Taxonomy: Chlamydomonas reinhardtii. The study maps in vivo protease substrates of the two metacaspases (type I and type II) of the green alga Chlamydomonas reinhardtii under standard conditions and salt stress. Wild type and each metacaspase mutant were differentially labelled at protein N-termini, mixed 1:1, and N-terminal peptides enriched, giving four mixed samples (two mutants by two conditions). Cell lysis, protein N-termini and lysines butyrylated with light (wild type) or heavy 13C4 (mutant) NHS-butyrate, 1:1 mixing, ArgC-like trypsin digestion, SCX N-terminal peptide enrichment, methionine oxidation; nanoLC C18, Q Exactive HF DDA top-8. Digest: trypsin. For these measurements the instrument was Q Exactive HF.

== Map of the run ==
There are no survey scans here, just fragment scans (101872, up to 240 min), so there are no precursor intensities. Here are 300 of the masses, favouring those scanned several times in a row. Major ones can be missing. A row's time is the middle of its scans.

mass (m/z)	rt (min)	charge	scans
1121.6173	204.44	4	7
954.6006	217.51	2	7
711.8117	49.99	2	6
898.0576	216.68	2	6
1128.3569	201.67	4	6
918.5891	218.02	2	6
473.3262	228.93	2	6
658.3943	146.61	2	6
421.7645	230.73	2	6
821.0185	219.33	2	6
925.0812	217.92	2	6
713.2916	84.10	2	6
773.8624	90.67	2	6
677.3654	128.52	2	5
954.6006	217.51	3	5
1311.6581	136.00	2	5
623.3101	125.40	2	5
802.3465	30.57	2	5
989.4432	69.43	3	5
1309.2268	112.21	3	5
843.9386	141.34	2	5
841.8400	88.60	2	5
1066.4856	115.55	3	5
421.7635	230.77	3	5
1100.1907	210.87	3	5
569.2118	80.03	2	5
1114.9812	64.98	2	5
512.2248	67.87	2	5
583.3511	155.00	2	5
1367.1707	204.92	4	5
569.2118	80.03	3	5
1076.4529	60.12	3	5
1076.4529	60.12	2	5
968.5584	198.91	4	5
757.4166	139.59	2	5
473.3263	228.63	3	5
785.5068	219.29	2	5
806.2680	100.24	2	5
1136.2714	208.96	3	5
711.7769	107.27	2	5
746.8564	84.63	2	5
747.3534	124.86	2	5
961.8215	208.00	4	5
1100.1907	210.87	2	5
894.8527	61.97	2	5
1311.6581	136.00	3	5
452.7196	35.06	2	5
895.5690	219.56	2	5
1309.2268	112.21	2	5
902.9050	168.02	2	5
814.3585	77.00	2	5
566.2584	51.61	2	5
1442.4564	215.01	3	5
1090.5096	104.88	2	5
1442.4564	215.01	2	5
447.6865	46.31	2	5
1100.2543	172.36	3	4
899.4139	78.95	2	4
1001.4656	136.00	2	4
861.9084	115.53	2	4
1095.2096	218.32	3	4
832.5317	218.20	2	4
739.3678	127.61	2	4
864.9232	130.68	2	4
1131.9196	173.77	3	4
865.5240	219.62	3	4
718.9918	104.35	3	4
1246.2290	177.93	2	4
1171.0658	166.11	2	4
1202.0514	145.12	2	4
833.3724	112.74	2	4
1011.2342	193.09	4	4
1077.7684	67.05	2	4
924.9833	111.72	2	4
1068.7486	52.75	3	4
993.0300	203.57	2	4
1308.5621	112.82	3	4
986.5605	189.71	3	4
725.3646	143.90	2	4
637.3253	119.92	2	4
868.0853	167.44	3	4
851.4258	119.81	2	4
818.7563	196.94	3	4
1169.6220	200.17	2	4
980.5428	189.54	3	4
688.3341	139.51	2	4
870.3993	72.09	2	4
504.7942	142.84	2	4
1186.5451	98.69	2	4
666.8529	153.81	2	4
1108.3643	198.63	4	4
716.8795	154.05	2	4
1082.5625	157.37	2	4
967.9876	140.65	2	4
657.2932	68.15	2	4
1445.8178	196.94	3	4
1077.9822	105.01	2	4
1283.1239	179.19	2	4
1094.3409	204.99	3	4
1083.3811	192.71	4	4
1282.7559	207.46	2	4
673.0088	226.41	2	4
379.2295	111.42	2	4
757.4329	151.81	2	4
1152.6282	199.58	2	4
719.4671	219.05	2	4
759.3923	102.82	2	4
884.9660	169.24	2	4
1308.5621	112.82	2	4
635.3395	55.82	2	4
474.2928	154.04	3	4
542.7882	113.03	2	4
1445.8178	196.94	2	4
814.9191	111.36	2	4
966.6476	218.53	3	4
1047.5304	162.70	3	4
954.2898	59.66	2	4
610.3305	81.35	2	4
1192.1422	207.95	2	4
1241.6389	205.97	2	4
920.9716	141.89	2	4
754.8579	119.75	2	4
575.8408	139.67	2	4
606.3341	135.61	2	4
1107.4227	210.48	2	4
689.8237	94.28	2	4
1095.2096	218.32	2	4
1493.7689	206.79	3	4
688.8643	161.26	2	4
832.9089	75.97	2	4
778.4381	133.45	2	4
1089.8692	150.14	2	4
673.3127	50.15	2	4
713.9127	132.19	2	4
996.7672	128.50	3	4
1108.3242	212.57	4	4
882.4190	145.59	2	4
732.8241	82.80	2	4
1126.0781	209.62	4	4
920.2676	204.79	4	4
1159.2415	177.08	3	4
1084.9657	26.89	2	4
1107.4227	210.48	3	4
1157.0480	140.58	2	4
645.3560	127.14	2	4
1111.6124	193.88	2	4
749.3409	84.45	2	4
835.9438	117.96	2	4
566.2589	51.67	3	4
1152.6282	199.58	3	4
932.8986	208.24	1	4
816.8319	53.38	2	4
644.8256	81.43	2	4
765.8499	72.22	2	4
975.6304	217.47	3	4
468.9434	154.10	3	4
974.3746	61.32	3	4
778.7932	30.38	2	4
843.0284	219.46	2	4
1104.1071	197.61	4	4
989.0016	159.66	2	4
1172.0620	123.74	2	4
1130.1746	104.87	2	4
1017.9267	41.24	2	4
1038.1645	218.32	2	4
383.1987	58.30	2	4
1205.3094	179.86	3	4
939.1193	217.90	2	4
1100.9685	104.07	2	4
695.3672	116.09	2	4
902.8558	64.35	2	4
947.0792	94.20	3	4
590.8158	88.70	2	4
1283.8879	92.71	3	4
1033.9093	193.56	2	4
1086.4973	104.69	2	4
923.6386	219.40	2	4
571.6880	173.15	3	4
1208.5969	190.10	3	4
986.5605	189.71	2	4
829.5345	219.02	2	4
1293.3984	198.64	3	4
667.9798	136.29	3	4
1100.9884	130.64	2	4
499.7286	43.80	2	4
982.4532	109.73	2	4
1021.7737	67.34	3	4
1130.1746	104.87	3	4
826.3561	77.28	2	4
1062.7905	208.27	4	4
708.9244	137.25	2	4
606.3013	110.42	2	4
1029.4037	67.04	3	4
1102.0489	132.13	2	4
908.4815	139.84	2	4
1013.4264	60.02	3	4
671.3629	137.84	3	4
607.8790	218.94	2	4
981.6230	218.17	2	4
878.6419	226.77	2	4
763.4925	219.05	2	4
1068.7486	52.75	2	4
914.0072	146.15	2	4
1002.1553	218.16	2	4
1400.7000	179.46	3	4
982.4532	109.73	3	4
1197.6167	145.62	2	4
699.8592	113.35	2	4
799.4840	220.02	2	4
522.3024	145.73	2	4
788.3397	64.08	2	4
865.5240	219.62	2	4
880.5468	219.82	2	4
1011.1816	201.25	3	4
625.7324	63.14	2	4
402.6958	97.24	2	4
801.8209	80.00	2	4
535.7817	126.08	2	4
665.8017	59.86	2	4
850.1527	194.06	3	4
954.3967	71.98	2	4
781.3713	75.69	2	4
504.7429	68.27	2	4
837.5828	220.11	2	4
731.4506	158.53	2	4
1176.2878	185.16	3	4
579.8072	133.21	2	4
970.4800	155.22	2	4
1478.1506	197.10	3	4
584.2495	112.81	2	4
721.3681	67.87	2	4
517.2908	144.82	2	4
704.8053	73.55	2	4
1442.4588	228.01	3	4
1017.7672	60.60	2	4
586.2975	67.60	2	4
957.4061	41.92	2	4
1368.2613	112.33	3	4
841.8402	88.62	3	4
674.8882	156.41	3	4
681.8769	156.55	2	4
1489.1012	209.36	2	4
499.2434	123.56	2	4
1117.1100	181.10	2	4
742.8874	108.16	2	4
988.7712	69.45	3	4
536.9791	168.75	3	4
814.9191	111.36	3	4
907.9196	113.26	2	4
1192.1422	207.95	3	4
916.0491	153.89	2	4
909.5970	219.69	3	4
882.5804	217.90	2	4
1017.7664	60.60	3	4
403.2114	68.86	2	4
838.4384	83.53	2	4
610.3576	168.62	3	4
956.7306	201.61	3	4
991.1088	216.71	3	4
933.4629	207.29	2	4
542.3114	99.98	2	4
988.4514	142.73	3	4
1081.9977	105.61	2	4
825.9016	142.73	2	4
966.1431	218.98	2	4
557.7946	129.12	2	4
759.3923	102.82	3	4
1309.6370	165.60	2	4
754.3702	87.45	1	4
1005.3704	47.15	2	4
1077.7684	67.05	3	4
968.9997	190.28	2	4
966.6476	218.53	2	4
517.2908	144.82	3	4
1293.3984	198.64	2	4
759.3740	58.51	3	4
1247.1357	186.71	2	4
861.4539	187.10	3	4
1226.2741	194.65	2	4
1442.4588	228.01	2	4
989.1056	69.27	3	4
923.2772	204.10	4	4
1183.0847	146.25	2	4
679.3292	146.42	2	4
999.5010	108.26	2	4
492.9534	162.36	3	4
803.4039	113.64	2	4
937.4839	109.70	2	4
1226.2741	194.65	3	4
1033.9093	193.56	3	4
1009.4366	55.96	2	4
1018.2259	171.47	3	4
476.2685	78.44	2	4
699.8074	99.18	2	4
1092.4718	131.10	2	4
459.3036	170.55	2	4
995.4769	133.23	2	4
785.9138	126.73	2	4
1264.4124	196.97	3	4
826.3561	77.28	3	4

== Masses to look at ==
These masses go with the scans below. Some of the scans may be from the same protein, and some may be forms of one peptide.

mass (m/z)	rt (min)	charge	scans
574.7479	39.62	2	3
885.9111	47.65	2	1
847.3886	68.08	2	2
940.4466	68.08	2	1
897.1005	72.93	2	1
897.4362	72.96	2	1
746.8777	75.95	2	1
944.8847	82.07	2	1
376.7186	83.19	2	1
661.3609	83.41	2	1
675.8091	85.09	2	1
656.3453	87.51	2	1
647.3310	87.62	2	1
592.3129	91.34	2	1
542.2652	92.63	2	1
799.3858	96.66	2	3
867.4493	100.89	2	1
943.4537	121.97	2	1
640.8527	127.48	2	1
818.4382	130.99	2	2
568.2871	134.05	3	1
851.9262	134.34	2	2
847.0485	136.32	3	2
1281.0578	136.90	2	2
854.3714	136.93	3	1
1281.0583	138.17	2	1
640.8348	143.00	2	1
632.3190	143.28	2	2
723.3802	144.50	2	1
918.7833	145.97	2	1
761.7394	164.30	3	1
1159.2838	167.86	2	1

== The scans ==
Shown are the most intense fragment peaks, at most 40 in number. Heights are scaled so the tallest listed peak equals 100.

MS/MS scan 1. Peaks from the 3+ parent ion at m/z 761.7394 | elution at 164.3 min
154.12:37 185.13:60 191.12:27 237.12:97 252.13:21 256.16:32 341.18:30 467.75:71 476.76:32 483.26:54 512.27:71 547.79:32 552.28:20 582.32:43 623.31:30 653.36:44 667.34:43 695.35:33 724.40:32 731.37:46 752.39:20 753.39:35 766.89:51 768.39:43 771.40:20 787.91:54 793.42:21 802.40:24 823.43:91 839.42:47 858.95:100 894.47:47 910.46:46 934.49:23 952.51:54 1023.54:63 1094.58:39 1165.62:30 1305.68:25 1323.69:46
Marked peaks: none
ID: no confident match

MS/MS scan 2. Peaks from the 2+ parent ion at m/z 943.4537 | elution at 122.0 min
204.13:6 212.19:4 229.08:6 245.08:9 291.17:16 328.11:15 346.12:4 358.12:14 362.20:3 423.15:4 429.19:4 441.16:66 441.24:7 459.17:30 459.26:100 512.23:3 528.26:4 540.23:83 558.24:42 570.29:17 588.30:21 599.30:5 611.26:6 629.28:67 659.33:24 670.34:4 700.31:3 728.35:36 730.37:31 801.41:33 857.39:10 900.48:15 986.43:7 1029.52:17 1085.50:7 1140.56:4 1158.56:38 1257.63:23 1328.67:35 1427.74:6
Marked peaks:
204.13 → y2+ +GK
291.17 → y3+ +S
362.20 → y4+ +A
459.26 → y5+ +P
588.30 → y6+ +E
659.33 → y7+ +A
730.37 → y8+ +A
801.41 → y9+ +A
900.48 → y10+ +V
1029.52 → y11+ +E
1158.56 → y12+ +E
1257.63 → y13+ +V
1328.67 → y14+ +A
1427.74 → y15+ +V
229.08 → b2+ +[+42.0106]-AD
358.12 → b3+ +E
459.17 → b4+ +T
558.24 → b5+ +V
629.28 → b6+ +A
728.35 → b7+ +V
857.39 → b8+ +E
986.43 → b9+ +E
1085.50 → b10+ +V
441.24 → y5-H2O+
570.29 → y6-H2O+
1140.56 → y12-H2O+
441.16 → b4-H2O+
540.23 → b5-H2O+
611.26 → b6-H2O+
245.08 → internal-DE
328.11 → internal-DET-H2O
346.12 → internal-DET
429.19 → internal-AVEE
ID: [+42.0106]-ADETVAVEEVAAAEPASGK (99%)

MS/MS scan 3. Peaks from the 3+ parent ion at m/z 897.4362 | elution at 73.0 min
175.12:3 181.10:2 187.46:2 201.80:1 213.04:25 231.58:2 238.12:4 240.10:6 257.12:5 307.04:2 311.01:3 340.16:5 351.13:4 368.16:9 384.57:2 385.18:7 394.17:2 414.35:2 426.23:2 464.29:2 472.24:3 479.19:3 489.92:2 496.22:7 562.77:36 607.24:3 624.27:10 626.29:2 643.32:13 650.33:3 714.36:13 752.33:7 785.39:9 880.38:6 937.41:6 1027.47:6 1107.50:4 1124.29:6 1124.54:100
Marked peaks:
175.12 → y1+ +R
643.32 → y7+
714.36 → y8+ +A
785.39 → y9+ +A
1027.47 → y12+ +GGQ
1124.54 → y13+ +P
562.77 → y13++
257.12 → b2+ +QQ
385.18 → b3+ +Q
626.29 → y7-NH3+
1107.50 → y13-NH3+
240.10 → b2-NH3+
368.16 → b3-NH3+
496.22 → b4-NH3+
624.27 → b5-NH3+
752.33 → b6-NH3+
880.38 → b7-NH3+
937.41 → b8-NH3+
340.16 → internal-PGGQ
ID: QQQQQQQGGGAGPTGLPGGQAAGGGPAER with an M+2 precursor (85%)

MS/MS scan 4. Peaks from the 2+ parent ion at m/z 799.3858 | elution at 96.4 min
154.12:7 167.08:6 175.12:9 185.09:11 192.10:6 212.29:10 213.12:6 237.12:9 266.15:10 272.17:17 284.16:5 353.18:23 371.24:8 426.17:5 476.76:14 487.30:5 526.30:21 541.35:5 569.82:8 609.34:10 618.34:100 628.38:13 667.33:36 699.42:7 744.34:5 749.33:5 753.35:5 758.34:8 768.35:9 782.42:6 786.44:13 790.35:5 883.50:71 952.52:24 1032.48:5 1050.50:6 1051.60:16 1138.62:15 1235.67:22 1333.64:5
Marked peaks:
175.12 → y1+ +R
272.17 → y2+ +P
371.24 → y3+ +V
541.35 → y5+ +AV
628.38 → y6+ +S
699.42 → y7+ +A
786.44 → y8+ +S
883.50 → y9+ +P
1050.50 → y10+ +S[+79.9663]
1333.64 → y13+ +PSV
667.33 → y13++
952.52 → y10-H3PO4+
1032.48 → y10-H2O+
476.76 → y10-H3PO4++
1051.60 → y11-H3PO4+
526.30 → y11-H3PO4++
1138.62 → y12-H3PO4+
569.82 → y12-H3PO4++
1235.67 → y13-H3PO4+
618.34 → y13-H3PO4++
237.12 → a2+
167.08 → internal-PS-H2O
185.09 → internal-PS
266.15 → internal-PSV-H2O
284.16 → internal-PSV
ID: YTPSVS[+79.9663]PSASAVVPR (99%)

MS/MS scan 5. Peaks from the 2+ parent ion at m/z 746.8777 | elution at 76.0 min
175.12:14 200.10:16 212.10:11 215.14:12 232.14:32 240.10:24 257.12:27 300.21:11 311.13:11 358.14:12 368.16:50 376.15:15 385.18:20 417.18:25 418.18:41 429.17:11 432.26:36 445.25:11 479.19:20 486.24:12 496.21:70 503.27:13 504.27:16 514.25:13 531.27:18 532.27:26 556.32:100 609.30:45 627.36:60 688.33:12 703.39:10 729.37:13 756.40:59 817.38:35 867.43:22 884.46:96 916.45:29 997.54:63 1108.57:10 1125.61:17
Marked peaks:
175.12 → y1+ +R
232.14 → y2+ +G
556.32 → y5+ +PQV
627.36 → y6+ +A
756.40 → y7+ +E
884.46 → y8+ +Q
997.54 → y9+ +L
1125.61 → y10+ +Q
240.10 → b3+ +[-17.0265]-QGA
368.16 → b4+ +Q
496.21 → b5+ +Q
609.30 → b6+ +L
867.43 → y8-NH3+
1108.57 → y10-NH3+
479.19 → b5-NH3+
212.10 → a3+
200.10 → internal-AQ
257.12 → internal-QQ
385.18 → internal-GAQQ
ID: [-17.0265]-QGAQQLQEAPQVGR (99%)

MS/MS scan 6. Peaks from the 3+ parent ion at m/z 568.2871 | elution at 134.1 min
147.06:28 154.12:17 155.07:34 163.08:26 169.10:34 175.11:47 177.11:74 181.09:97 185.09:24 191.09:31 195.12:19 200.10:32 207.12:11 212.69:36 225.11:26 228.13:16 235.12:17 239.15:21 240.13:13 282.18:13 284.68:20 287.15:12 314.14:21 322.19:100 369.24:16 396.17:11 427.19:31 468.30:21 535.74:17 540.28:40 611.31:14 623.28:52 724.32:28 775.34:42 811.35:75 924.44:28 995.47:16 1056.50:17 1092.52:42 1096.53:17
Marked peaks:
322.19 → y2+ +FR
623.28 → y5+ +GED
724.32 → y6+ +T
811.35 → y7+ +S
924.44 → y8+ +L
995.47 → y9+ +A
1092.52 → y10+ +P
185.09 → b2+ +[+42.0106]-AA
427.19 → b4+ +QN
540.28 → b5+ +L
611.31 → b6+ +A
240.13 → internal-APA
282.18 → internal-LAP
314.14 → internal-AQN
ID: [+42.0106]-AAQNLAPALSTGEDFR (99%)

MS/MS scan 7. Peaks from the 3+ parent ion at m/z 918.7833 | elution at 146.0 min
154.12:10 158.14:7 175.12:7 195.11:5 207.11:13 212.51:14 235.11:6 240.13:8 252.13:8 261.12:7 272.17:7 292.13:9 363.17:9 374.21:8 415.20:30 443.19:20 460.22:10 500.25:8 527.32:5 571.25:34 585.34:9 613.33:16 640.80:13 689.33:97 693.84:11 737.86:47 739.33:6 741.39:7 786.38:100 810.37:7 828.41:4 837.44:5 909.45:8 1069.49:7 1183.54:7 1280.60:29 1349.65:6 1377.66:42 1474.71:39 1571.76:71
Marked peaks:
175.12 → y1+ +R
1069.49 → y11+
1183.54 → y13+ +GG
1280.60 → y14+ +P
640.80 → y14++
689.33 → y15++ +P
1474.71 → y16+ +P
737.86 → y16++
1571.76 → y17+ +P
786.38 → y17++
443.19 → b4+
571.25 → b5+ +Q
739.33 → b7+ +PA
810.37 → b8+ +A
252.13 → a3+
415.20 → a4+
1377.66 → prec++
195.11 → internal-PP
207.11 → internal-AY-CO
235.11 → internal-AY
240.13 → internal-PAA
261.12 → internal-PY
292.13 → internal-YQ
363.17 → internal-AYQ
374.21 → internal-PYL
460.22 → internal-PAYQ
500.25 → internal-PAAPY
613.33 → internal-PAAPYL
ID: [-17.0265]-QPAYQPAAPYLPPPPGGPGSYGAGYAAR (90%)

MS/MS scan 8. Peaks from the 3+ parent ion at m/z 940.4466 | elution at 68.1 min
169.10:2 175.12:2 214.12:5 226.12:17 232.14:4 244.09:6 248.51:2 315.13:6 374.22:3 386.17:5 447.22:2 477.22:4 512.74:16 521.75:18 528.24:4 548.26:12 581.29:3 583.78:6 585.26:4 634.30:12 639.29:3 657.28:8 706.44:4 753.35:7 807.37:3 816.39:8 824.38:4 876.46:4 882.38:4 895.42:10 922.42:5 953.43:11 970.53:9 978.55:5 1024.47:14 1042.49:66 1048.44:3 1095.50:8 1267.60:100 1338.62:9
Marked peaks:
175.12 → y1+ +R
232.14 → y2+ +G
374.22 → y4+ +AA
816.39 → y8+
1042.49 → y10+ +PE
521.75 → y10++
1267.60 → y12+ +PQ
634.30 → y12++
1338.62 → y13+ +A
214.12 → b3+ +AAA
528.24 → b7+
657.28 → b8+ +E
953.43 → b12+
1024.47 → b13+ +A
1095.50 → b14+ +A
512.74 → y10-H2O++
807.37 → b10-H2O+
169.10 → internal-PA
226.12 → internal-PQ
244.09 → internal-AGD
315.13 → internal-EGQ
386.17 → internal-QEQ
ID: AAAAGDAEPAAGAAAAGDAAPQPEGQEQAAGR with an M+1 precursor (90%)

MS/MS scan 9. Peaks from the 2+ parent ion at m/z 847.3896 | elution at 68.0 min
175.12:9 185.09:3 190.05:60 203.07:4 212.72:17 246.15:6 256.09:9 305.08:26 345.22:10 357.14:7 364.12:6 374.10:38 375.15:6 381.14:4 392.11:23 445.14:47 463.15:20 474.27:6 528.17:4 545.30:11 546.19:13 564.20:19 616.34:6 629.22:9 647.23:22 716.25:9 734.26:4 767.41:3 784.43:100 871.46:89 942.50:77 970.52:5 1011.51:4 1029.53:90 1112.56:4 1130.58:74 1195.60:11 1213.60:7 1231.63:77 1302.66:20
Marked peaks:
175.12 → y1+ +R
246.15 → y2+ +A
345.22 → y3+ +V
474.27 → y4+ +E
545.30 → y5+ +A
616.34 → y6+ +A
784.43 → y8+ +PA
871.46 → y9+ +S
942.50 → y10+ +A
1029.53 → y11+ +S
1130.58 → y12+ +T
1231.63 → y13+ +T
1302.66 → y14+ +A
190.05 → b1+ +[+42.0106]-M[+15.9949]
305.08 → b2+ +D
392.11 → b3+ +S
463.15 → b4+ +A
564.20 → b5+ +T
767.41 → y8-NH3+
1011.51 → y11-H2O+
1112.56 → y12-H2O+
374.10 → b3-H2O+
445.14 → b4-H2O+
546.19 → b5-H2O+
647.23 → b6-H2O+
734.26 → b7-H2O+
364.12 → a3+
185.09 → internal-SP
203.07 → internal-DS
375.15 → internal-DSAT
ID: [+42.0106]-M[+15.9949]DSATTSASPAAAEVAR (99%)

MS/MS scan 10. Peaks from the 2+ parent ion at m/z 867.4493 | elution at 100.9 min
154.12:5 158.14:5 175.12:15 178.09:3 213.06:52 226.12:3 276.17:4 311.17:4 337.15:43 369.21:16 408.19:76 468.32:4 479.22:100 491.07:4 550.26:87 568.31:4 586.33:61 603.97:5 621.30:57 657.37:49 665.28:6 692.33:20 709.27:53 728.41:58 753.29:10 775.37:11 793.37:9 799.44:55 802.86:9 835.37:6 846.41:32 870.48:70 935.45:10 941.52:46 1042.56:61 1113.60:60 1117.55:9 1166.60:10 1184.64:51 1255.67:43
Marked peaks:
175.12 → y1+ +R
276.17 → y2+ +T
586.33 → y6+
657.37 → y7+ +A
728.41 → y8+ +A
799.44 → y9+ +A
870.48 → y10+ +A
941.52 → y11+ +A
1042.56 → y12+ +T
1113.60 → y13+ +A
1184.64 → y14+ +A
1255.67 → y15+ +A
337.15 → b3+ +[-17.0265]-QPQ
408.19 → b4+ +A
479.22 → b5+ +A
550.26 → b6+ +A
621.30 → b7+ +A
692.33 → b8+ +A
935.45 → b11+ +TAA
775.37 → b9-H2O+
846.41 → b10-H2O+
226.12 → internal-PQ
311.17 → internal-AAAP
ID: [-17.0265]-QPQAAAAATAAAAAPAAATR (99%)

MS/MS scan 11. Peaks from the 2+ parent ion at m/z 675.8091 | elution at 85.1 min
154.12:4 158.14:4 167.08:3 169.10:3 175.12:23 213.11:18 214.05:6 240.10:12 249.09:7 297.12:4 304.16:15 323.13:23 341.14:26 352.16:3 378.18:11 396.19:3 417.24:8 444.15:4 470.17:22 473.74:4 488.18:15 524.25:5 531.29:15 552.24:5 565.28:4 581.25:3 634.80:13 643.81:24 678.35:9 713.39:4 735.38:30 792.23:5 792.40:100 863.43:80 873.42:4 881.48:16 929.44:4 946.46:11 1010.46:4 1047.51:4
Marked peaks:
175.12 → y1+ +R
304.16 → y2+ +E
417.24 → y3+ +I
531.29 → y4+ +N
678.35 → y5+ +F
735.38 → y6+ +G
792.40 → y7+ +G
863.43 → y8+ +A
1010.46 → y9+ +M[+15.9949]
240.10 → b2+ +[-17.0265]-QQ
341.14 → b3+ +T
488.18 → b4+ +M[+15.9949]
1047.51 → y10-CH4SO+
323.13 → b3-H2O+
470.17 → b4-H2O+
552.24 → b6-CH4SO+
643.81 → prec-CH4SO++
249.09 → internal-TM[+15.9949]
ID: [-17.0265]-QQTM[+15.9949]AGGFNIER (99%)

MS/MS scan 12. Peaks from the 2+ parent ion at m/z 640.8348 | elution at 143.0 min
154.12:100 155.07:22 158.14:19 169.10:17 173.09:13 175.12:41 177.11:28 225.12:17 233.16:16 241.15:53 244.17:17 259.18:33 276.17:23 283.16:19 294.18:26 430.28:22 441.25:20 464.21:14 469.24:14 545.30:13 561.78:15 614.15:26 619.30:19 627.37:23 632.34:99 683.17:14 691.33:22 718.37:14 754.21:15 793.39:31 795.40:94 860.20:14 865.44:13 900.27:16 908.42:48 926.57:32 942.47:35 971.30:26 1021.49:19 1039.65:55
Marked peaks:
175.12 → y1+ +R
430.28 → y4+ +IAA
545.30 → y5+ +D
632.34 → y6+ +S
795.40 → y7+ +Y
942.47 → y8+ +F
469.24 → b4-NH3+
ID: QPIFYSDIAAR (99%)

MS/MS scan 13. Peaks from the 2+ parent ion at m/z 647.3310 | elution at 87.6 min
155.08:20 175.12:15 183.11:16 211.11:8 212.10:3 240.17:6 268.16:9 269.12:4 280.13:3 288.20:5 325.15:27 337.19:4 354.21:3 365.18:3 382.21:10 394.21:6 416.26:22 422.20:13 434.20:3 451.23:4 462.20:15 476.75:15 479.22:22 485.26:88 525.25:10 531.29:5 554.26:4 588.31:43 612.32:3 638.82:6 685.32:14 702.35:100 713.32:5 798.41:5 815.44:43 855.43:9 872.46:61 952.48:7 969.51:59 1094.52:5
Marked peaks:
175.12 → y1+ +R
288.20 → y2+ +I
416.26 → y3+ +Q
531.29 → y4+ +D
588.31 → y5+ +G
702.35 → y6+ +N
815.44 → y7+ +L
872.46 → y8+ +G
969.51 → y9+ +P
485.26 → y9++
211.11 → b2+ +[-17.0265]-QV
325.15 → b3+ +N
422.20 → b4+ +P
479.22 → b5+ +G
685.32 → y6-NH3+
798.41 → y7-NH3+
855.43 → y8-NH3+
952.48 → y9-NH3+
476.75 → y9-NH3++
462.20 → b5-NH3+
183.11 → a2+
394.21 → a4+
451.23 → a5+
638.82 → prec-NH3++
155.08 → internal-PG
212.10 → internal-NP
268.16 → internal-PGL
269.12 → internal-NPG
382.21 → internal-NPGL
554.26 → internal-PGLNGD
ID: [-17.0265]-QVNPGLNGDQIR (99%)

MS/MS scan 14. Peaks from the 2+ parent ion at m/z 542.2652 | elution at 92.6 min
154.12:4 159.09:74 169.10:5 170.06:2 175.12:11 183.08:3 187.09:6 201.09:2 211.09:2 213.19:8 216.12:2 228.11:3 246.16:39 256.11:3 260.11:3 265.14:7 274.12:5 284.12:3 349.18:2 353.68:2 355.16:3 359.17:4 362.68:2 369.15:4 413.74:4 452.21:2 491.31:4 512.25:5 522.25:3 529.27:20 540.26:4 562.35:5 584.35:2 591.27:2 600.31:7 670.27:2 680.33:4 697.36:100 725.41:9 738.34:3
Marked peaks:
175.12 → y1+ +R
246.16 → y2+ +A
529.27 → y5+ +PAD
265.14 → y5++
600.31 → y6+ +A
697.36 → y7+ +P
349.18 → y7++
201.09 → b2+ +[+42.0106]-AS
512.25 → y5-NH3+
680.33 → y7-NH3+
369.15 → b3-H2O+
359.17 → a3+
169.10 → internal-PA
256.11 → internal-SW-H2O
274.12 → internal-SW
284.12 → internal-PAD
355.16 → internal-APAD
452.21 → internal-PAPAD
159.09 → imm. W
ID: [+42.0106]-ASWPAPADAR (99%)

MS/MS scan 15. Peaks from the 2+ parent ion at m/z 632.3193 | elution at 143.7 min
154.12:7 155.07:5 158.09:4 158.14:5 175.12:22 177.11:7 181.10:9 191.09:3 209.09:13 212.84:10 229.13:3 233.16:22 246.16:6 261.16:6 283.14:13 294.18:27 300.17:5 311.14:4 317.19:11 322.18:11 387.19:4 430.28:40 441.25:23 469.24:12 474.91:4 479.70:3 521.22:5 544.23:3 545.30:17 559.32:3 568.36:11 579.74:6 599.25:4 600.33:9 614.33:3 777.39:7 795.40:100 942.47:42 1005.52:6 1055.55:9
Compared with scan 12, the neutral mass is about 17.03 Da lighter. Shared peaks include scan 12's y1+, y4+, y5+, y7+ and y8+.
Marked peaks:
175.12 → y1+ +R
246.16 → y2+ +A
317.19 → y3+ +A
430.28 → y4+ +I
545.30 → y5+ +D
795.40 → y7+ +YS
942.47 → y8+ +F
1055.55 → y9+ +I
209.09 → b2+ +[-17.0265]-QP
322.18 → b3+ +I
469.24 → b4+ +F
158.09 → y1-NH3+
229.13 → y2-NH3+
300.17 → y3-NH3+
614.33 → y6-H2O+
777.39 → y7-H2O+
181.10 → a2+
294.18 → a3+
441.25 → a4+
233.16 → internal-IF-CO
261.16 → internal-IF
283.14 → internal-FY-CO
311.14 → internal-FY
387.19 → internal-SDIA
ID: [-17.0265]-QPIFYSDIAAR (99%)

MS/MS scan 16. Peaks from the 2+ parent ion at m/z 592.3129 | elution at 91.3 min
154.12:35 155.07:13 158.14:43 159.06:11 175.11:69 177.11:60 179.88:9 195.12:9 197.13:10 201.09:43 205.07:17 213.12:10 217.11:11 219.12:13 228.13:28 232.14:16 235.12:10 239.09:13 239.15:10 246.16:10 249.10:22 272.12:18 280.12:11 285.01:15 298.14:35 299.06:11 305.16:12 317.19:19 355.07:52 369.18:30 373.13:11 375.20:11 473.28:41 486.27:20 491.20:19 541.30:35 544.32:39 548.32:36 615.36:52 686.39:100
Marked peaks:
246.16 → y2+ +AR
317.19 → y3+ +A
473.28 → y5+ +GV
544.32 → y6+ +A
615.36 → y7+ +A
686.39 → y8+ +A
298.14 → b3+ +[-17.0265]-QSV
369.18 → b4+ +A
280.12 → b3-H2O+
228.13 → internal-AGV
272.12 → internal-AEA
ID: [-17.0265]-QSVAEAAAGVAAR (90%)

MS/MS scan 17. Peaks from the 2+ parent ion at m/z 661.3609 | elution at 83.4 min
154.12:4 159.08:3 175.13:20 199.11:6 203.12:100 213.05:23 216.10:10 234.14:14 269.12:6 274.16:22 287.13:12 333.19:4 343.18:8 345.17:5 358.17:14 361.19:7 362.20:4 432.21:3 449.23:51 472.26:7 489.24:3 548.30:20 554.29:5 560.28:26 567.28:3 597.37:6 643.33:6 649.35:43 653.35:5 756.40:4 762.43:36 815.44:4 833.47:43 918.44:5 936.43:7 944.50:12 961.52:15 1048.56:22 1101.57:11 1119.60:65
Marked peaks:
234.14 → y2+ +SK
362.20 → y3+ +Q
449.23 → y4+ +S
548.30 → y5+ +V
649.35 → y6+ +T
762.43 → y7+ +L
833.47 → y8+ +A
961.52 → y9+ +Q
1048.56 → y10+ +S
1119.60 → y11+ +A
358.17 → b4+
345.17 → y3-NH3+
432.21 → y4-NH3+
944.50 → y9-NH3+
472.26 → y9-H2O++
159.08 → internal-AS
216.10 → internal-SQ
269.12 → internal-QAS-H2O
287.13 → internal-QAS
ID: AQASQALTVSQSK with an M+3 precursor (99%)

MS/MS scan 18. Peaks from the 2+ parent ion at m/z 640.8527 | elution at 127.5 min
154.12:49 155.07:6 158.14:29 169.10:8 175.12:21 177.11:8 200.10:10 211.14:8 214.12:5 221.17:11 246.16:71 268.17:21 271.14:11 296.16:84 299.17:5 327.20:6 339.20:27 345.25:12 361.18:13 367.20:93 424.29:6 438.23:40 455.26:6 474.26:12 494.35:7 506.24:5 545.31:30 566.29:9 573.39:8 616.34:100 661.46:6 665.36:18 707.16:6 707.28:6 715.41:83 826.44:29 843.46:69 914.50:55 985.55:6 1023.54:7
Marked peaks:
175.12 → y1+ +R
246.16 → y2+ +A
361.18 → y3+ +D
474.26 → y4+ +L
545.31 → y5+ +A
616.34 → y6+ +A
715.41 → y7+ +V
843.46 → y8+ +Q
914.50 → y9+ +A
985.55 → y10+ +A
296.16 → b3+ +[-17.0265]-QLA
367.20 → b4+ +A
438.23 → b5+ +A
566.29 → b6+ +Q
665.36 → b7+ +V
826.44 → y8-NH3+
268.17 → a3+
339.20 → a4+
200.10 → internal-AQ
214.12 → internal-AAA
271.14 → internal-AAQ
299.17 → internal-AQV
327.20 → internal-LAAA
ID: [-17.0265]-QLAAAQVAALDAR (99%)

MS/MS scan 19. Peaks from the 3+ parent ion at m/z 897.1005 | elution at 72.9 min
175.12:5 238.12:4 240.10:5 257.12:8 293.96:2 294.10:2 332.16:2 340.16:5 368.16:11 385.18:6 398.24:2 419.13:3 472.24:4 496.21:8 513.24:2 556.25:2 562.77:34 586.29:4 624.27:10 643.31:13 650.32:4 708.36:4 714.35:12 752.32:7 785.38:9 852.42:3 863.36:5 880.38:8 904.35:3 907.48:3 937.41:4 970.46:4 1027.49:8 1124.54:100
Marked peaks:
175.12 → y1+ +R
472.24 → y4+ +PAE
586.29 → y6+ +GG
643.31 → y7+ +G
714.35 → y8+ +A
785.38 → y9+ +A
970.46 → y11+ +GQ
1027.49 → y12+ +G
1124.54 → y13+ +P
562.77 → y13++
257.12 → b2+ +QQ
385.18 → b3+ +Q
513.24 → b4+ +Q
240.10 → b2-NH3+
368.16 → b3-NH3+
496.21 → b4-NH3+
624.27 → b5-NH3+
752.32 → b6-NH3+
880.38 → b7-NH3+
937.41 → b8-NH3+
340.16 → internal-PGGQ
ID: QQQQQQQGGGAGPTGLPGGQAAGGGPAER with an M+1 precursor (90%)

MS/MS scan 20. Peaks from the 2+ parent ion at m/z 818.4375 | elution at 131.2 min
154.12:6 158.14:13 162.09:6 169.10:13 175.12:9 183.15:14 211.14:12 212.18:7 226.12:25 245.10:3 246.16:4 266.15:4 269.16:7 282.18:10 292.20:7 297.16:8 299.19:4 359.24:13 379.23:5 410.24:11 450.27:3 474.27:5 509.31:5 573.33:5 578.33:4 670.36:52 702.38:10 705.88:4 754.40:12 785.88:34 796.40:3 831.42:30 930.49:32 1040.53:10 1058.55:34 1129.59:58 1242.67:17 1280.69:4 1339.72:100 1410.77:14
Marked peaks:
175.12 → y1+ +R
246.16 → y2+ +A
359.24 → y3+ +I
474.27 → y4+ +D
573.33 → y5+ +V
702.38 → y6+ +E
831.42 → y7+ +E
930.49 → y8+ +V
1058.55 → y9+ +Q
1129.59 → y10+ +A
1242.67 → y11+ +L
1339.72 → y12+ +P
670.36 → y12++
1410.77 → y13+ +A
705.88 → y13++
226.12 → b3+ +GAP
297.16 → b4+ +A
578.33 → b7+ +PLA
269.16 → a4+
169.10 → internal-AP
183.15 → internal-PL-CO
211.14 → internal-PL
266.15 → internal-PAP
282.18 → internal-APL
379.23 → internal-PAPL
410.24 → internal-PLAQ
450.27 → internal-PAPLA
509.31 → internal-PLAQV
ID: GAPAPLAQVEEVDIAR (99%)

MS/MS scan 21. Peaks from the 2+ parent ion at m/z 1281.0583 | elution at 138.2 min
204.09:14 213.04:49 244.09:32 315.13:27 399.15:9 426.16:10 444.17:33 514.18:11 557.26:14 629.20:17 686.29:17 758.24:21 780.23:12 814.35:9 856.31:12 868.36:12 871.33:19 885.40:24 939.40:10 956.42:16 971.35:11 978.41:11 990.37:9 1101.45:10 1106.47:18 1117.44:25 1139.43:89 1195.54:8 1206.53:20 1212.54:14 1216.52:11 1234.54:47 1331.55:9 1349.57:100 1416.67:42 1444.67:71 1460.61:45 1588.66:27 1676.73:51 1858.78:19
Marked peaks:
856.31 → y7+
971.35 → y8+ +D
1139.43 → y10+ +PA
1349.57 → y12+ +PL
1676.73 → y15+ +AQQ
244.09 → b2+ +NE
315.13 → b3+ +A
444.17 → b4+ +E
557.26 → b5+ +L
686.29 → b6+ +E
814.35 → b7+ +Q
885.40 → b8+ +A
956.42 → b9+ +A
1212.54 → b11+ +QQ
1331.55 → y12-H2O+
1460.61 → y13-NH3+
1588.66 → y14-NH3+
1858.78 → y17-NH3+
426.16 → b4-H2O+
868.36 → b8-NH3+
939.40 → b9-NH3+
1195.54 → b11-NH3+
399.15 → internal-PADD
514.18 → internal-PADDD
ID: NEAELEQAAQQPLPADDDDELLD, carrying a sodium ion in place of a proton (+21.982 Da) at an undetermined site (90%)

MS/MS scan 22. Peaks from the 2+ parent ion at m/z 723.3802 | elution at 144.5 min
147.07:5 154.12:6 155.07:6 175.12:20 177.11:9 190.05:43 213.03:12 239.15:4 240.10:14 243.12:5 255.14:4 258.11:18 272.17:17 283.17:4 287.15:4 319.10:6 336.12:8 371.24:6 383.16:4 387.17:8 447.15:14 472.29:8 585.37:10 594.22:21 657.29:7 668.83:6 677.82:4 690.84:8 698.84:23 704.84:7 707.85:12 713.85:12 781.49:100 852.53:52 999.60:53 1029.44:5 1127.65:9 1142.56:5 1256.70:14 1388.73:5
Marked peaks:
175.12 → y1+ +R
272.17 → y2+ +P
371.24 → y3+ +V
472.29 → y4+ +T
585.37 → y5+ +L
781.49 → y7+ +PV
852.53 → y8+ +A
999.60 → y9+ +F
1127.65 → y10+ +Q
1256.70 → y11+ +E
190.05 → b1+ +[+42.0106]-M[+15.9949]
319.10 → b2+ +E
447.15 → b3+ +Q
594.22 → b4+ +F
255.14 → y2-NH3+
383.16 → b3-CH4SO+
240.10 → internal-EQ-H2O
258.11 → internal-EQ
ID: [+42.0106]-M[+15.9949]EQFAPVLTVPR (99%)

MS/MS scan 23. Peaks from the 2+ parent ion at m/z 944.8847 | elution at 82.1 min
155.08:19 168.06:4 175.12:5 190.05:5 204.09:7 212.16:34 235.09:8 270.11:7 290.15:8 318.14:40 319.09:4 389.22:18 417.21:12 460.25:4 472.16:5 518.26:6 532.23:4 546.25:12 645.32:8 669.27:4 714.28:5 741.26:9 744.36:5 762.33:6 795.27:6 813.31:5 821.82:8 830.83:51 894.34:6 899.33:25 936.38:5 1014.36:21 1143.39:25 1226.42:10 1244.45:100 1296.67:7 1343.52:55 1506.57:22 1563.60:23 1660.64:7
Marked peaks:
235.09 → y2+ +SE
741.26 → y8+
899.33 → y10+ +SA
1014.36 → y11+ +D
1143.39 → y12+ +E
1244.45 → y13+ +T
1343.52 → y14+ +V
1506.57 → y15+ +Y
1563.60 → y16+ +G
1660.64 → y17+ +P
546.25 → b5+
645.32 → b6+ +V
155.08 → internal-PG
270.11 → internal-DPG
318.14 → internal-PGY
417.21 → internal-PGYV
ID: LDPGYVTEDSAGPDGSASE with a sodium ion in place of a proton (+21.982 Da) (unlocalised) (90%)

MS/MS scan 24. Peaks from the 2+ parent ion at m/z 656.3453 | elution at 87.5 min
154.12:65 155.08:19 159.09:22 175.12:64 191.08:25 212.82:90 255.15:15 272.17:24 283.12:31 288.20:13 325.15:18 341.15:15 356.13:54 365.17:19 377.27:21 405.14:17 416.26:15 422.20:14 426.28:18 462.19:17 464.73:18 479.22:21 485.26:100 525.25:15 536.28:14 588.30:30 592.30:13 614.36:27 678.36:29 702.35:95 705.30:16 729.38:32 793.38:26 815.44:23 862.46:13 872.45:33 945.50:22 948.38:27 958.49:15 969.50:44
Marked peaks:
175.12 → y1+ +R
288.20 → y2+ +I
416.26 → y3+ +Q
588.30 → y5+ +GD
702.35 → y6+ +N
815.44 → y7+ +L
872.45 → y8+ +G
969.50 → y9+ +P
485.26 → y9++
325.15 → b3-NH3+
422.20 → b4-NH3+
479.22 → b5-NH3+
592.30 → b6-NH3+
155.08 → internal-PG
ID: QVNPGLNGDQIR with an M+1 precursor (98%)

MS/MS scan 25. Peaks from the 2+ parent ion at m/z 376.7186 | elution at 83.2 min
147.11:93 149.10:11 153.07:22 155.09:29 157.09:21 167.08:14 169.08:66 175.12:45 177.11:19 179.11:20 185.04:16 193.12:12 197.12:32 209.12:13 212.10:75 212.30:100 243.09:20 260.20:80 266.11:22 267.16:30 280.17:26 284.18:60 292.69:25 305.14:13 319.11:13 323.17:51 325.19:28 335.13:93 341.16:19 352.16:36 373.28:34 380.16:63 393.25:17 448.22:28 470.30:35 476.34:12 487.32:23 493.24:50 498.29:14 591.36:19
Marked peaks:
147.11 → y1+ +K
260.20 → y2+ +L
373.28 → y3+ +L
487.32 → y4+ +N
292.69 → y5++ +P
266.11 → b3+ +[-17.0265]-QGP
380.16 → b4+ +N
493.24 → b5+ +L
470.30 → y4-NH3+
284.18 → y5-NH3++
352.16 → a4+
325.19 → internal-PNL
ID: [-17.0265]-QGPNLLK (99%)

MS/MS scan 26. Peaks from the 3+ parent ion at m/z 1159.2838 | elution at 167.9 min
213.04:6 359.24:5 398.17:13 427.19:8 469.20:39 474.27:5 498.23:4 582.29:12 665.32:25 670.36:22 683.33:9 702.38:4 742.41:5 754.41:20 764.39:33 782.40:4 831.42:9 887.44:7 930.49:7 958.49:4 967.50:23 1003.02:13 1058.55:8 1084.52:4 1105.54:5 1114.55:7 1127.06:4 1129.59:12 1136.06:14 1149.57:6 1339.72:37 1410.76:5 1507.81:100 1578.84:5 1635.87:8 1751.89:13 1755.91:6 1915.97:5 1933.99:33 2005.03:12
Marked peaks:
359.24 → y3+ +IAR
474.27 → y4+ +D
702.38 → y6+ +EV
831.42 → y7+ +E
930.49 → y8+ +V
1058.55 → y9+ +Q
1129.59 → y10+ +A
1339.72 → y12+ +PL
670.36 → y12++
1410.76 → y13+ +A
1507.81 → y14+ +P
754.41 → y14++
1578.84 → y15+ +A
1635.87 → y16+ +G
1933.99 → y19+ +PSN
967.50 → y19++
2005.03 → y20+ +A
1003.02 → y20++
958.49 → b10+
1915.97 → y19-H2O+
469.20 → b5-H2O+
427.19 → internal-PSNGA
ID: AQ[+0.9840]ASQALTVSQSKAVAPSNGAPAPLAQVEEVDIAR (30%) / AQASQ[+0.9840]ALTVSQSKAVAPSNGAPAPLAQVEEVDIAR (30%) / AQASQALTVSQSKAVAPSNGAPAPLAQVEEVDIAR with an M+1 precursor (25%)
The 1 Da shift has two readings: isotope or deamidation.

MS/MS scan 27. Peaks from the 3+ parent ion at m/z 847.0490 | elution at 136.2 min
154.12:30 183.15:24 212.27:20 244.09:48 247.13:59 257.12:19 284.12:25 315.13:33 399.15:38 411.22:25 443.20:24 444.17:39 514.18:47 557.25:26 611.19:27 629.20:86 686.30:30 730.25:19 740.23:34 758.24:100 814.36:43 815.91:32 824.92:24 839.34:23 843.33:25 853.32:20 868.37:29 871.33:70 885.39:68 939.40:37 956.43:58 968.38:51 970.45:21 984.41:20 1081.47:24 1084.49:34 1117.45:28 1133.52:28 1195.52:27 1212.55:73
Against scan 21, the neutral mass is about 21.98 Da lighter. Recurring here: scan 21's b3+, b4+, b5+, b6+, b7+, b8+, b9+ and b11+. Shifted by that mass: that scan's y10+ to 1117.45.
Marked peaks:
247.13 → y2+ +LD
1117.45 → y10+
244.09 → b2+ +NE
315.13 → b3+ +A
444.17 → b4+ +E
557.25 → b5+ +L
686.30 → b6+ +E
814.36 → b7+ +Q
885.39 → b8+ +A
956.43 → b9+ +A
1084.49 → b10+ +Q
1212.55 → b11+ +Q
868.37 → b8-NH3+
939.40 → b9-NH3+
1195.52 → b11-NH3+
257.12 → internal-QQ
284.12 → internal-PAD
399.15 → internal-PADD
514.18 → internal-PADDD
629.20 → internal-PADDDD
ID: NEAELEQAAQQPLPADDDDELLD (99%)

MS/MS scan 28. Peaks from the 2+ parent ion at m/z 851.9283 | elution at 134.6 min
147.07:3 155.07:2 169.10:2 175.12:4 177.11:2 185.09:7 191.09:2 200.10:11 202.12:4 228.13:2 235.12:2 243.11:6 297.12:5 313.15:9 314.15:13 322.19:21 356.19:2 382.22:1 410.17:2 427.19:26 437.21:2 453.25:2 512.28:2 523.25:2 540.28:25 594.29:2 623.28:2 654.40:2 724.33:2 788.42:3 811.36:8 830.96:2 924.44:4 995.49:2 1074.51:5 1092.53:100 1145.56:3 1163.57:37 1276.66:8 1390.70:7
Same neutral mass as scan 6, at another charge. Shared peaks include that scan's b4+, b5+, y2+, y5+, y6+, y7+, y8+ and y10+.
Marked peaks:
175.12 → y1+ +R
322.19 → y2+ +F
437.21 → y3+ +D
623.28 → y5+ +GE
724.33 → y6+ +T
811.36 → y7+ +S
924.44 → y8+ +L
1092.53 → y10+ +PA
1163.57 → y11+ +A
1276.66 → y12+ +L
1390.70 → y13+ +N
185.09 → b2+ +[+42.0106]-AA
313.15 → b3+ +Q
427.19 → b4+ +N
540.28 → b5+ +L
1074.51 → y10-H2O+
1145.56 → y11-H2O+
410.17 → b4-NH3+
523.25 → b5-NH3+
594.29 → b6-NH3+
512.28 → a5+
169.10 → internal-AP
200.10 → internal-AQ
228.13 → internal-NL
243.11 → internal-QN
314.15 → internal-AQN
356.19 → internal-QNL
ID: [+42.0106]-AAQNLAPALSTGEDFR (99%)

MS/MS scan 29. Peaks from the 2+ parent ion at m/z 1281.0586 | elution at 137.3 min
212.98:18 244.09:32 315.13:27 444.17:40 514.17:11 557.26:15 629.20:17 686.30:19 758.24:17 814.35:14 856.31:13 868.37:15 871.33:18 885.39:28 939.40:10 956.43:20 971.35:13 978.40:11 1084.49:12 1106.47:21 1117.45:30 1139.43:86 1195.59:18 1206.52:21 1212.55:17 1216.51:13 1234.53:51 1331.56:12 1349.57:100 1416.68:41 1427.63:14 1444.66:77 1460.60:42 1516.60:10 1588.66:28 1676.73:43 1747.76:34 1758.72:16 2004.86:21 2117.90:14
The same precursor as scan 21. The peaks in common include scan 21's b8+, b9+, b11+, y7+, y8+, y10+, y12+ and y15+.
Marked peaks:
856.31 → y7+
971.35 → y8+ +D
1139.43 → y10+ +PA
1349.57 → y12+ +PL
1676.73 → y15+ +AQQ
1747.76 → y16+ +A
2004.86 → y18+ +EQ
244.09 → b2+ +NE
315.13 → b3+ +A
444.17 → b4+ +E
557.26 → b5+ +L
686.30 → b6+ +E
814.35 → b7+ +Q
885.39 → b8+ +A
956.43 → b9+ +A
1084.49 → b10+ +Q
1212.55 → b11+ +Q
1331.56 → y12-H2O+
1460.60 → y13-NH3+
1588.66 → y14-NH3+
868.37 → b8-NH3+
939.40 → b9-NH3+
514.17 → internal-PADDD
ID: NEAELEQAAQQPLPADDDDELLD with a sodium ion in place of a proton (+21.982 Da); the site is not settled (90%)

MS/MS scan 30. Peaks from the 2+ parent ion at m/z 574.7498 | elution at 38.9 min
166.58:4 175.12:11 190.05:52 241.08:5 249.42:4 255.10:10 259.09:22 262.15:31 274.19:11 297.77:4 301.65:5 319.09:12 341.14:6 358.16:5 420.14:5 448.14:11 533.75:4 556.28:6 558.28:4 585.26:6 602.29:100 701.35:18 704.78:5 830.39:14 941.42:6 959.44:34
Marked peaks:
175.12 → y1+ +R
262.15 → y2+ +S
602.29 → y5+ +PQD
301.65 → y5++
701.35 → y6+ +V
830.39 → y7+ +E
959.44 → y8+ +E
190.05 → b1+ +[+42.0106]-M[+15.9949]
319.09 → b2+ +E
448.14 → b3+ +E
585.26 → y5-NH3+
941.42 → y8-H2O+
255.10 → b2-CH4SO+
420.14 → a3+
241.08 → internal-EE-H2O
259.09 → internal-EE
341.14 → internal-PQD
358.16 → internal-EEV
ID: [+42.0106]-M[+15.9949]EEVPQDSR (99%)

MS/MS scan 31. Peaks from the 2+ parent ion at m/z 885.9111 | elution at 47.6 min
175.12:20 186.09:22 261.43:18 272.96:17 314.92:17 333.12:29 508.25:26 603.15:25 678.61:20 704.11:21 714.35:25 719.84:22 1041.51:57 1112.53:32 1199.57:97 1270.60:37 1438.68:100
Marked peaks:
175.12 → y1+ +R
714.35 → y8+
1041.51 → y13+
1112.53 → y14+ +A
1199.57 → y15+ +S
1270.60 → y16+ +A
1438.68 → y18+ +PA
186.09 → b3+ +GGA
333.12 → b4+ +M[+15.9949]
508.25 → b7-CH4SO+
ID: GGAM[+15.9949]PAASAGGGGVDAAGGAPR (90%)

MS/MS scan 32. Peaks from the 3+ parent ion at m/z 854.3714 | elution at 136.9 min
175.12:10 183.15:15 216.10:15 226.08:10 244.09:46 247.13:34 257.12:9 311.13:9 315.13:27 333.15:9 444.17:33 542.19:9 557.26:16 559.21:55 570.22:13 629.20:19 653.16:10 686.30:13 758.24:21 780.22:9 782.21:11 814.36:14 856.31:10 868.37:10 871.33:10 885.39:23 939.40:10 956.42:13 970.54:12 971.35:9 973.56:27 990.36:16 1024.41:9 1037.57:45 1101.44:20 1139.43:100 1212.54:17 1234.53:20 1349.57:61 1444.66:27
The same neutral mass as scan 21, at another charge. A modification may sit on another residue here, which would move the fragments between the two sites. Shared peaks include scan 21's b6+, b7+, b8+, b9+, b11+, y7+, y10+ and y12+.
Marked peaks:
247.13 → y2+ +LD
856.31 → y7+
1139.43 → y10+ +PAD
1349.57 → y12+ +PL
244.09 → b2+ +NE
315.13 → b3+ +A
444.17 → b4+ +E
557.26 → b5+ +L
686.30 → b6+ +E
814.36 → b7+ +Q
885.39 → b8+ +A
956.42 → b9+ +A
1212.54 → b11+ +QQ
226.08 → b2-H2O+
868.37 → b8-NH3+
939.40 → b9-NH3+
216.10 → a2+
257.12 → internal-QQ
629.20 → internal-PADDDD
ID: NEAELEQAAQQPLPADDDDELLD, carrying a sodium ion in place of a proton (+21.982 Da) at an undetermined site (90%)

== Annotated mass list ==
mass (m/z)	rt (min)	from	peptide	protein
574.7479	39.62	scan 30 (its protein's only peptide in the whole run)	[+42.0106]-M[+15.9949]EEVPQDSR	26S proteasome regulatory subunit RPN7 (A0A2K3D0E5) (rests on one peptide)
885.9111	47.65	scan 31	GGAM[+15.9949]PAASAGGGGVDAAGGAPR	Rhodanese domain-containing protein (A0A2K3DG19)
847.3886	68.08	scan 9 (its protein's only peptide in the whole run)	[+42.0106]-M[+15.9949]DSATTSASPAAAEVAR	Mitochondrial carrier protein (A8HZM9) (rests on one peptide)
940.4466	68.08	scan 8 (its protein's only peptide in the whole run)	AAAAGDAEPAAGAAAAGDAAPQPEGQEQAAGR with an M+1 precursor	Uncharacterized protein (A0A2K3DKY6) (rests on one peptide)
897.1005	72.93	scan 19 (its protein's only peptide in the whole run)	QQQQQQQGGGAGPTGLPGGQAAGGGPAER with an M+1 precursor	asparaginase (A0A2K3DIB9) (rests on one peptide)
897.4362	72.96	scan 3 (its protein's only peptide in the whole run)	QQQQQQQGGGAGPTGLPGGQAAGGGPAER with an M+2 precursor	asparaginase (A0A2K3DIB9) (rests on one peptide)
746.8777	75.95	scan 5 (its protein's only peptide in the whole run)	[-17.0265]-QGAQQLQEAPQVGR	CRAL-TRIO domain-containing protein (A0A2K3E494) (rests on one peptide)
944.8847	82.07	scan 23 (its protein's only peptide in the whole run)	LDPGYVTEDSAGPDGSASE with a sodium ion in place of a proton (+21.982 Da); the site is not settled	Probable glutamyl endopeptidase, chloroplastic (A0A2K3DII0) (rests on one peptide)
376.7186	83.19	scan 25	[-17.0265]-QGPNLLK	psaD
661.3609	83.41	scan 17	AQASQALTVSQSK with an M+3 precursor	LciC
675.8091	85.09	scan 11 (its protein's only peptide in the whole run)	[-17.0265]-QQTM[+15.9949]AGGFNIER	CFAP91 (rests on one peptide)
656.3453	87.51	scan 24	QVNPGLNGDQIR with an M+1 precursor	Uncharacterized protein (A0A2K3DND3)
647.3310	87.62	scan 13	[-17.0265]-QVNPGLNGDQIR	Uncharacterized protein (A0A2K3DND3)
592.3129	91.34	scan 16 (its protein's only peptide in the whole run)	[-17.0265]-QSVAEAAAGVAAR	OCRE domain-containing protein (A0A2K3DQV0) (rests on one peptide)
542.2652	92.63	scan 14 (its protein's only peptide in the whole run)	[+42.0106]-ASWPAPADAR	Uncharacterized protein (A0A2K3CT17) (rests on one peptide)
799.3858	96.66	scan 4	YTPSVS[+79.9663]PSASAVVPR	Rhodanese domain-containing protein (A0A2K3DG19)
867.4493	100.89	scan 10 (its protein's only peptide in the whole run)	[-17.0265]-QPQAAAAATAAAAAPAAATR	Uncharacterized protein (A0A2K3DIQ1) (rests on one peptide)
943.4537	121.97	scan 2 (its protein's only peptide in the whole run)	[+42.0106]-ADETVAVEEVAAAEPASGK	Uncharacterized protein (A8HRZ0) (rests on one peptide)
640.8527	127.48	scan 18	[-17.0265]-QLAAAQVAALDAR	ABM domain-containing protein (A0A2K3CZJ3)
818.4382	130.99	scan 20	GAPAPLAQVEEVDIAR	LciC
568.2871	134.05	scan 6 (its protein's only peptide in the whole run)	[+42.0106]-AAQNLAPALSTGEDFR	ribose-phosphate diphosphokinase (A0A2K3DD97) (rests on one peptide)
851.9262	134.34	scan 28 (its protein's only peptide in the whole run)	[+42.0106]-AAQNLAPALSTGEDFR	ribose-phosphate diphosphokinase (A0A2K3DD97) (rests on one peptide)
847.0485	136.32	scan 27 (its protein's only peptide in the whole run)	NEAELEQAAQQPLPADDDDELLD	GTP-binding nuclear protein (A8IRX5) (rests on one peptide)
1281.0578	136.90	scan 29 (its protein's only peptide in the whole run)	NEAELEQAAQQPLPADDDDELLD with a sodium ion in place of a proton (+21.982 Da) (unlocalised)	GTP-binding nuclear protein (A8IRX5) (rests on one peptide)
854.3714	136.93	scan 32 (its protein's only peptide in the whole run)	NEAELEQAAQQPLPADDDDELLD and a sodium ion in place of a proton (+21.982 Da), position not fixed by the fragments	GTP-binding nuclear protein (A8IRX5) (rests on one peptide)
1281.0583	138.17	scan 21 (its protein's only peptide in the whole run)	NEAELEQAAQQPLPADDDDELLD, carrying a sodium ion in place of a proton (+21.982 Da) at an undetermined site	GTP-binding nuclear protein (A8IRX5) (rests on one peptide)
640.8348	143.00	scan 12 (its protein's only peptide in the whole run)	QPIFYSDIAAR	Uncharacterized protein (A0A2K3D2E9) (rests on one peptide)
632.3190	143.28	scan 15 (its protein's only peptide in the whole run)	[-17.0265]-QPIFYSDIAAR	Uncharacterized protein (A0A2K3D2E9) (rests on one peptide)
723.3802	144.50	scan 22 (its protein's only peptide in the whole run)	[+42.0106]-M[+15.9949]EQFAPVLTVPR	Uncharacterized protein (A0A2K3CZN8) (rests on one peptide)
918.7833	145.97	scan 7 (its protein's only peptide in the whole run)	[-17.0265]-QPAYQPAAPYLPPPPGGPGSYGAGYAAR	Uncharacterized protein (A0A2K3DII2) (rests on one peptide)
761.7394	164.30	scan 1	no label	-
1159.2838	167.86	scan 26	AQ[+0.9840]ASQALTVSQSKAVAPSNGAPAPLAQVEEVDIAR (uncertain)	LciC

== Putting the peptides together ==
- Scans 4 and 31: 2 peptides of Rhodanese domain-containing protein (CHLRE_09g416850v5, A0A2K3DG19). These scans cover residues 718-739 and 1577-1591 of its 1690 residues.
- Scans 17, 20 and 26: 3 peptides of Low-CO2 inducible protein LCIC (LciC, Q75NZ1). These scans cover residues 38-72 of its 443 residues.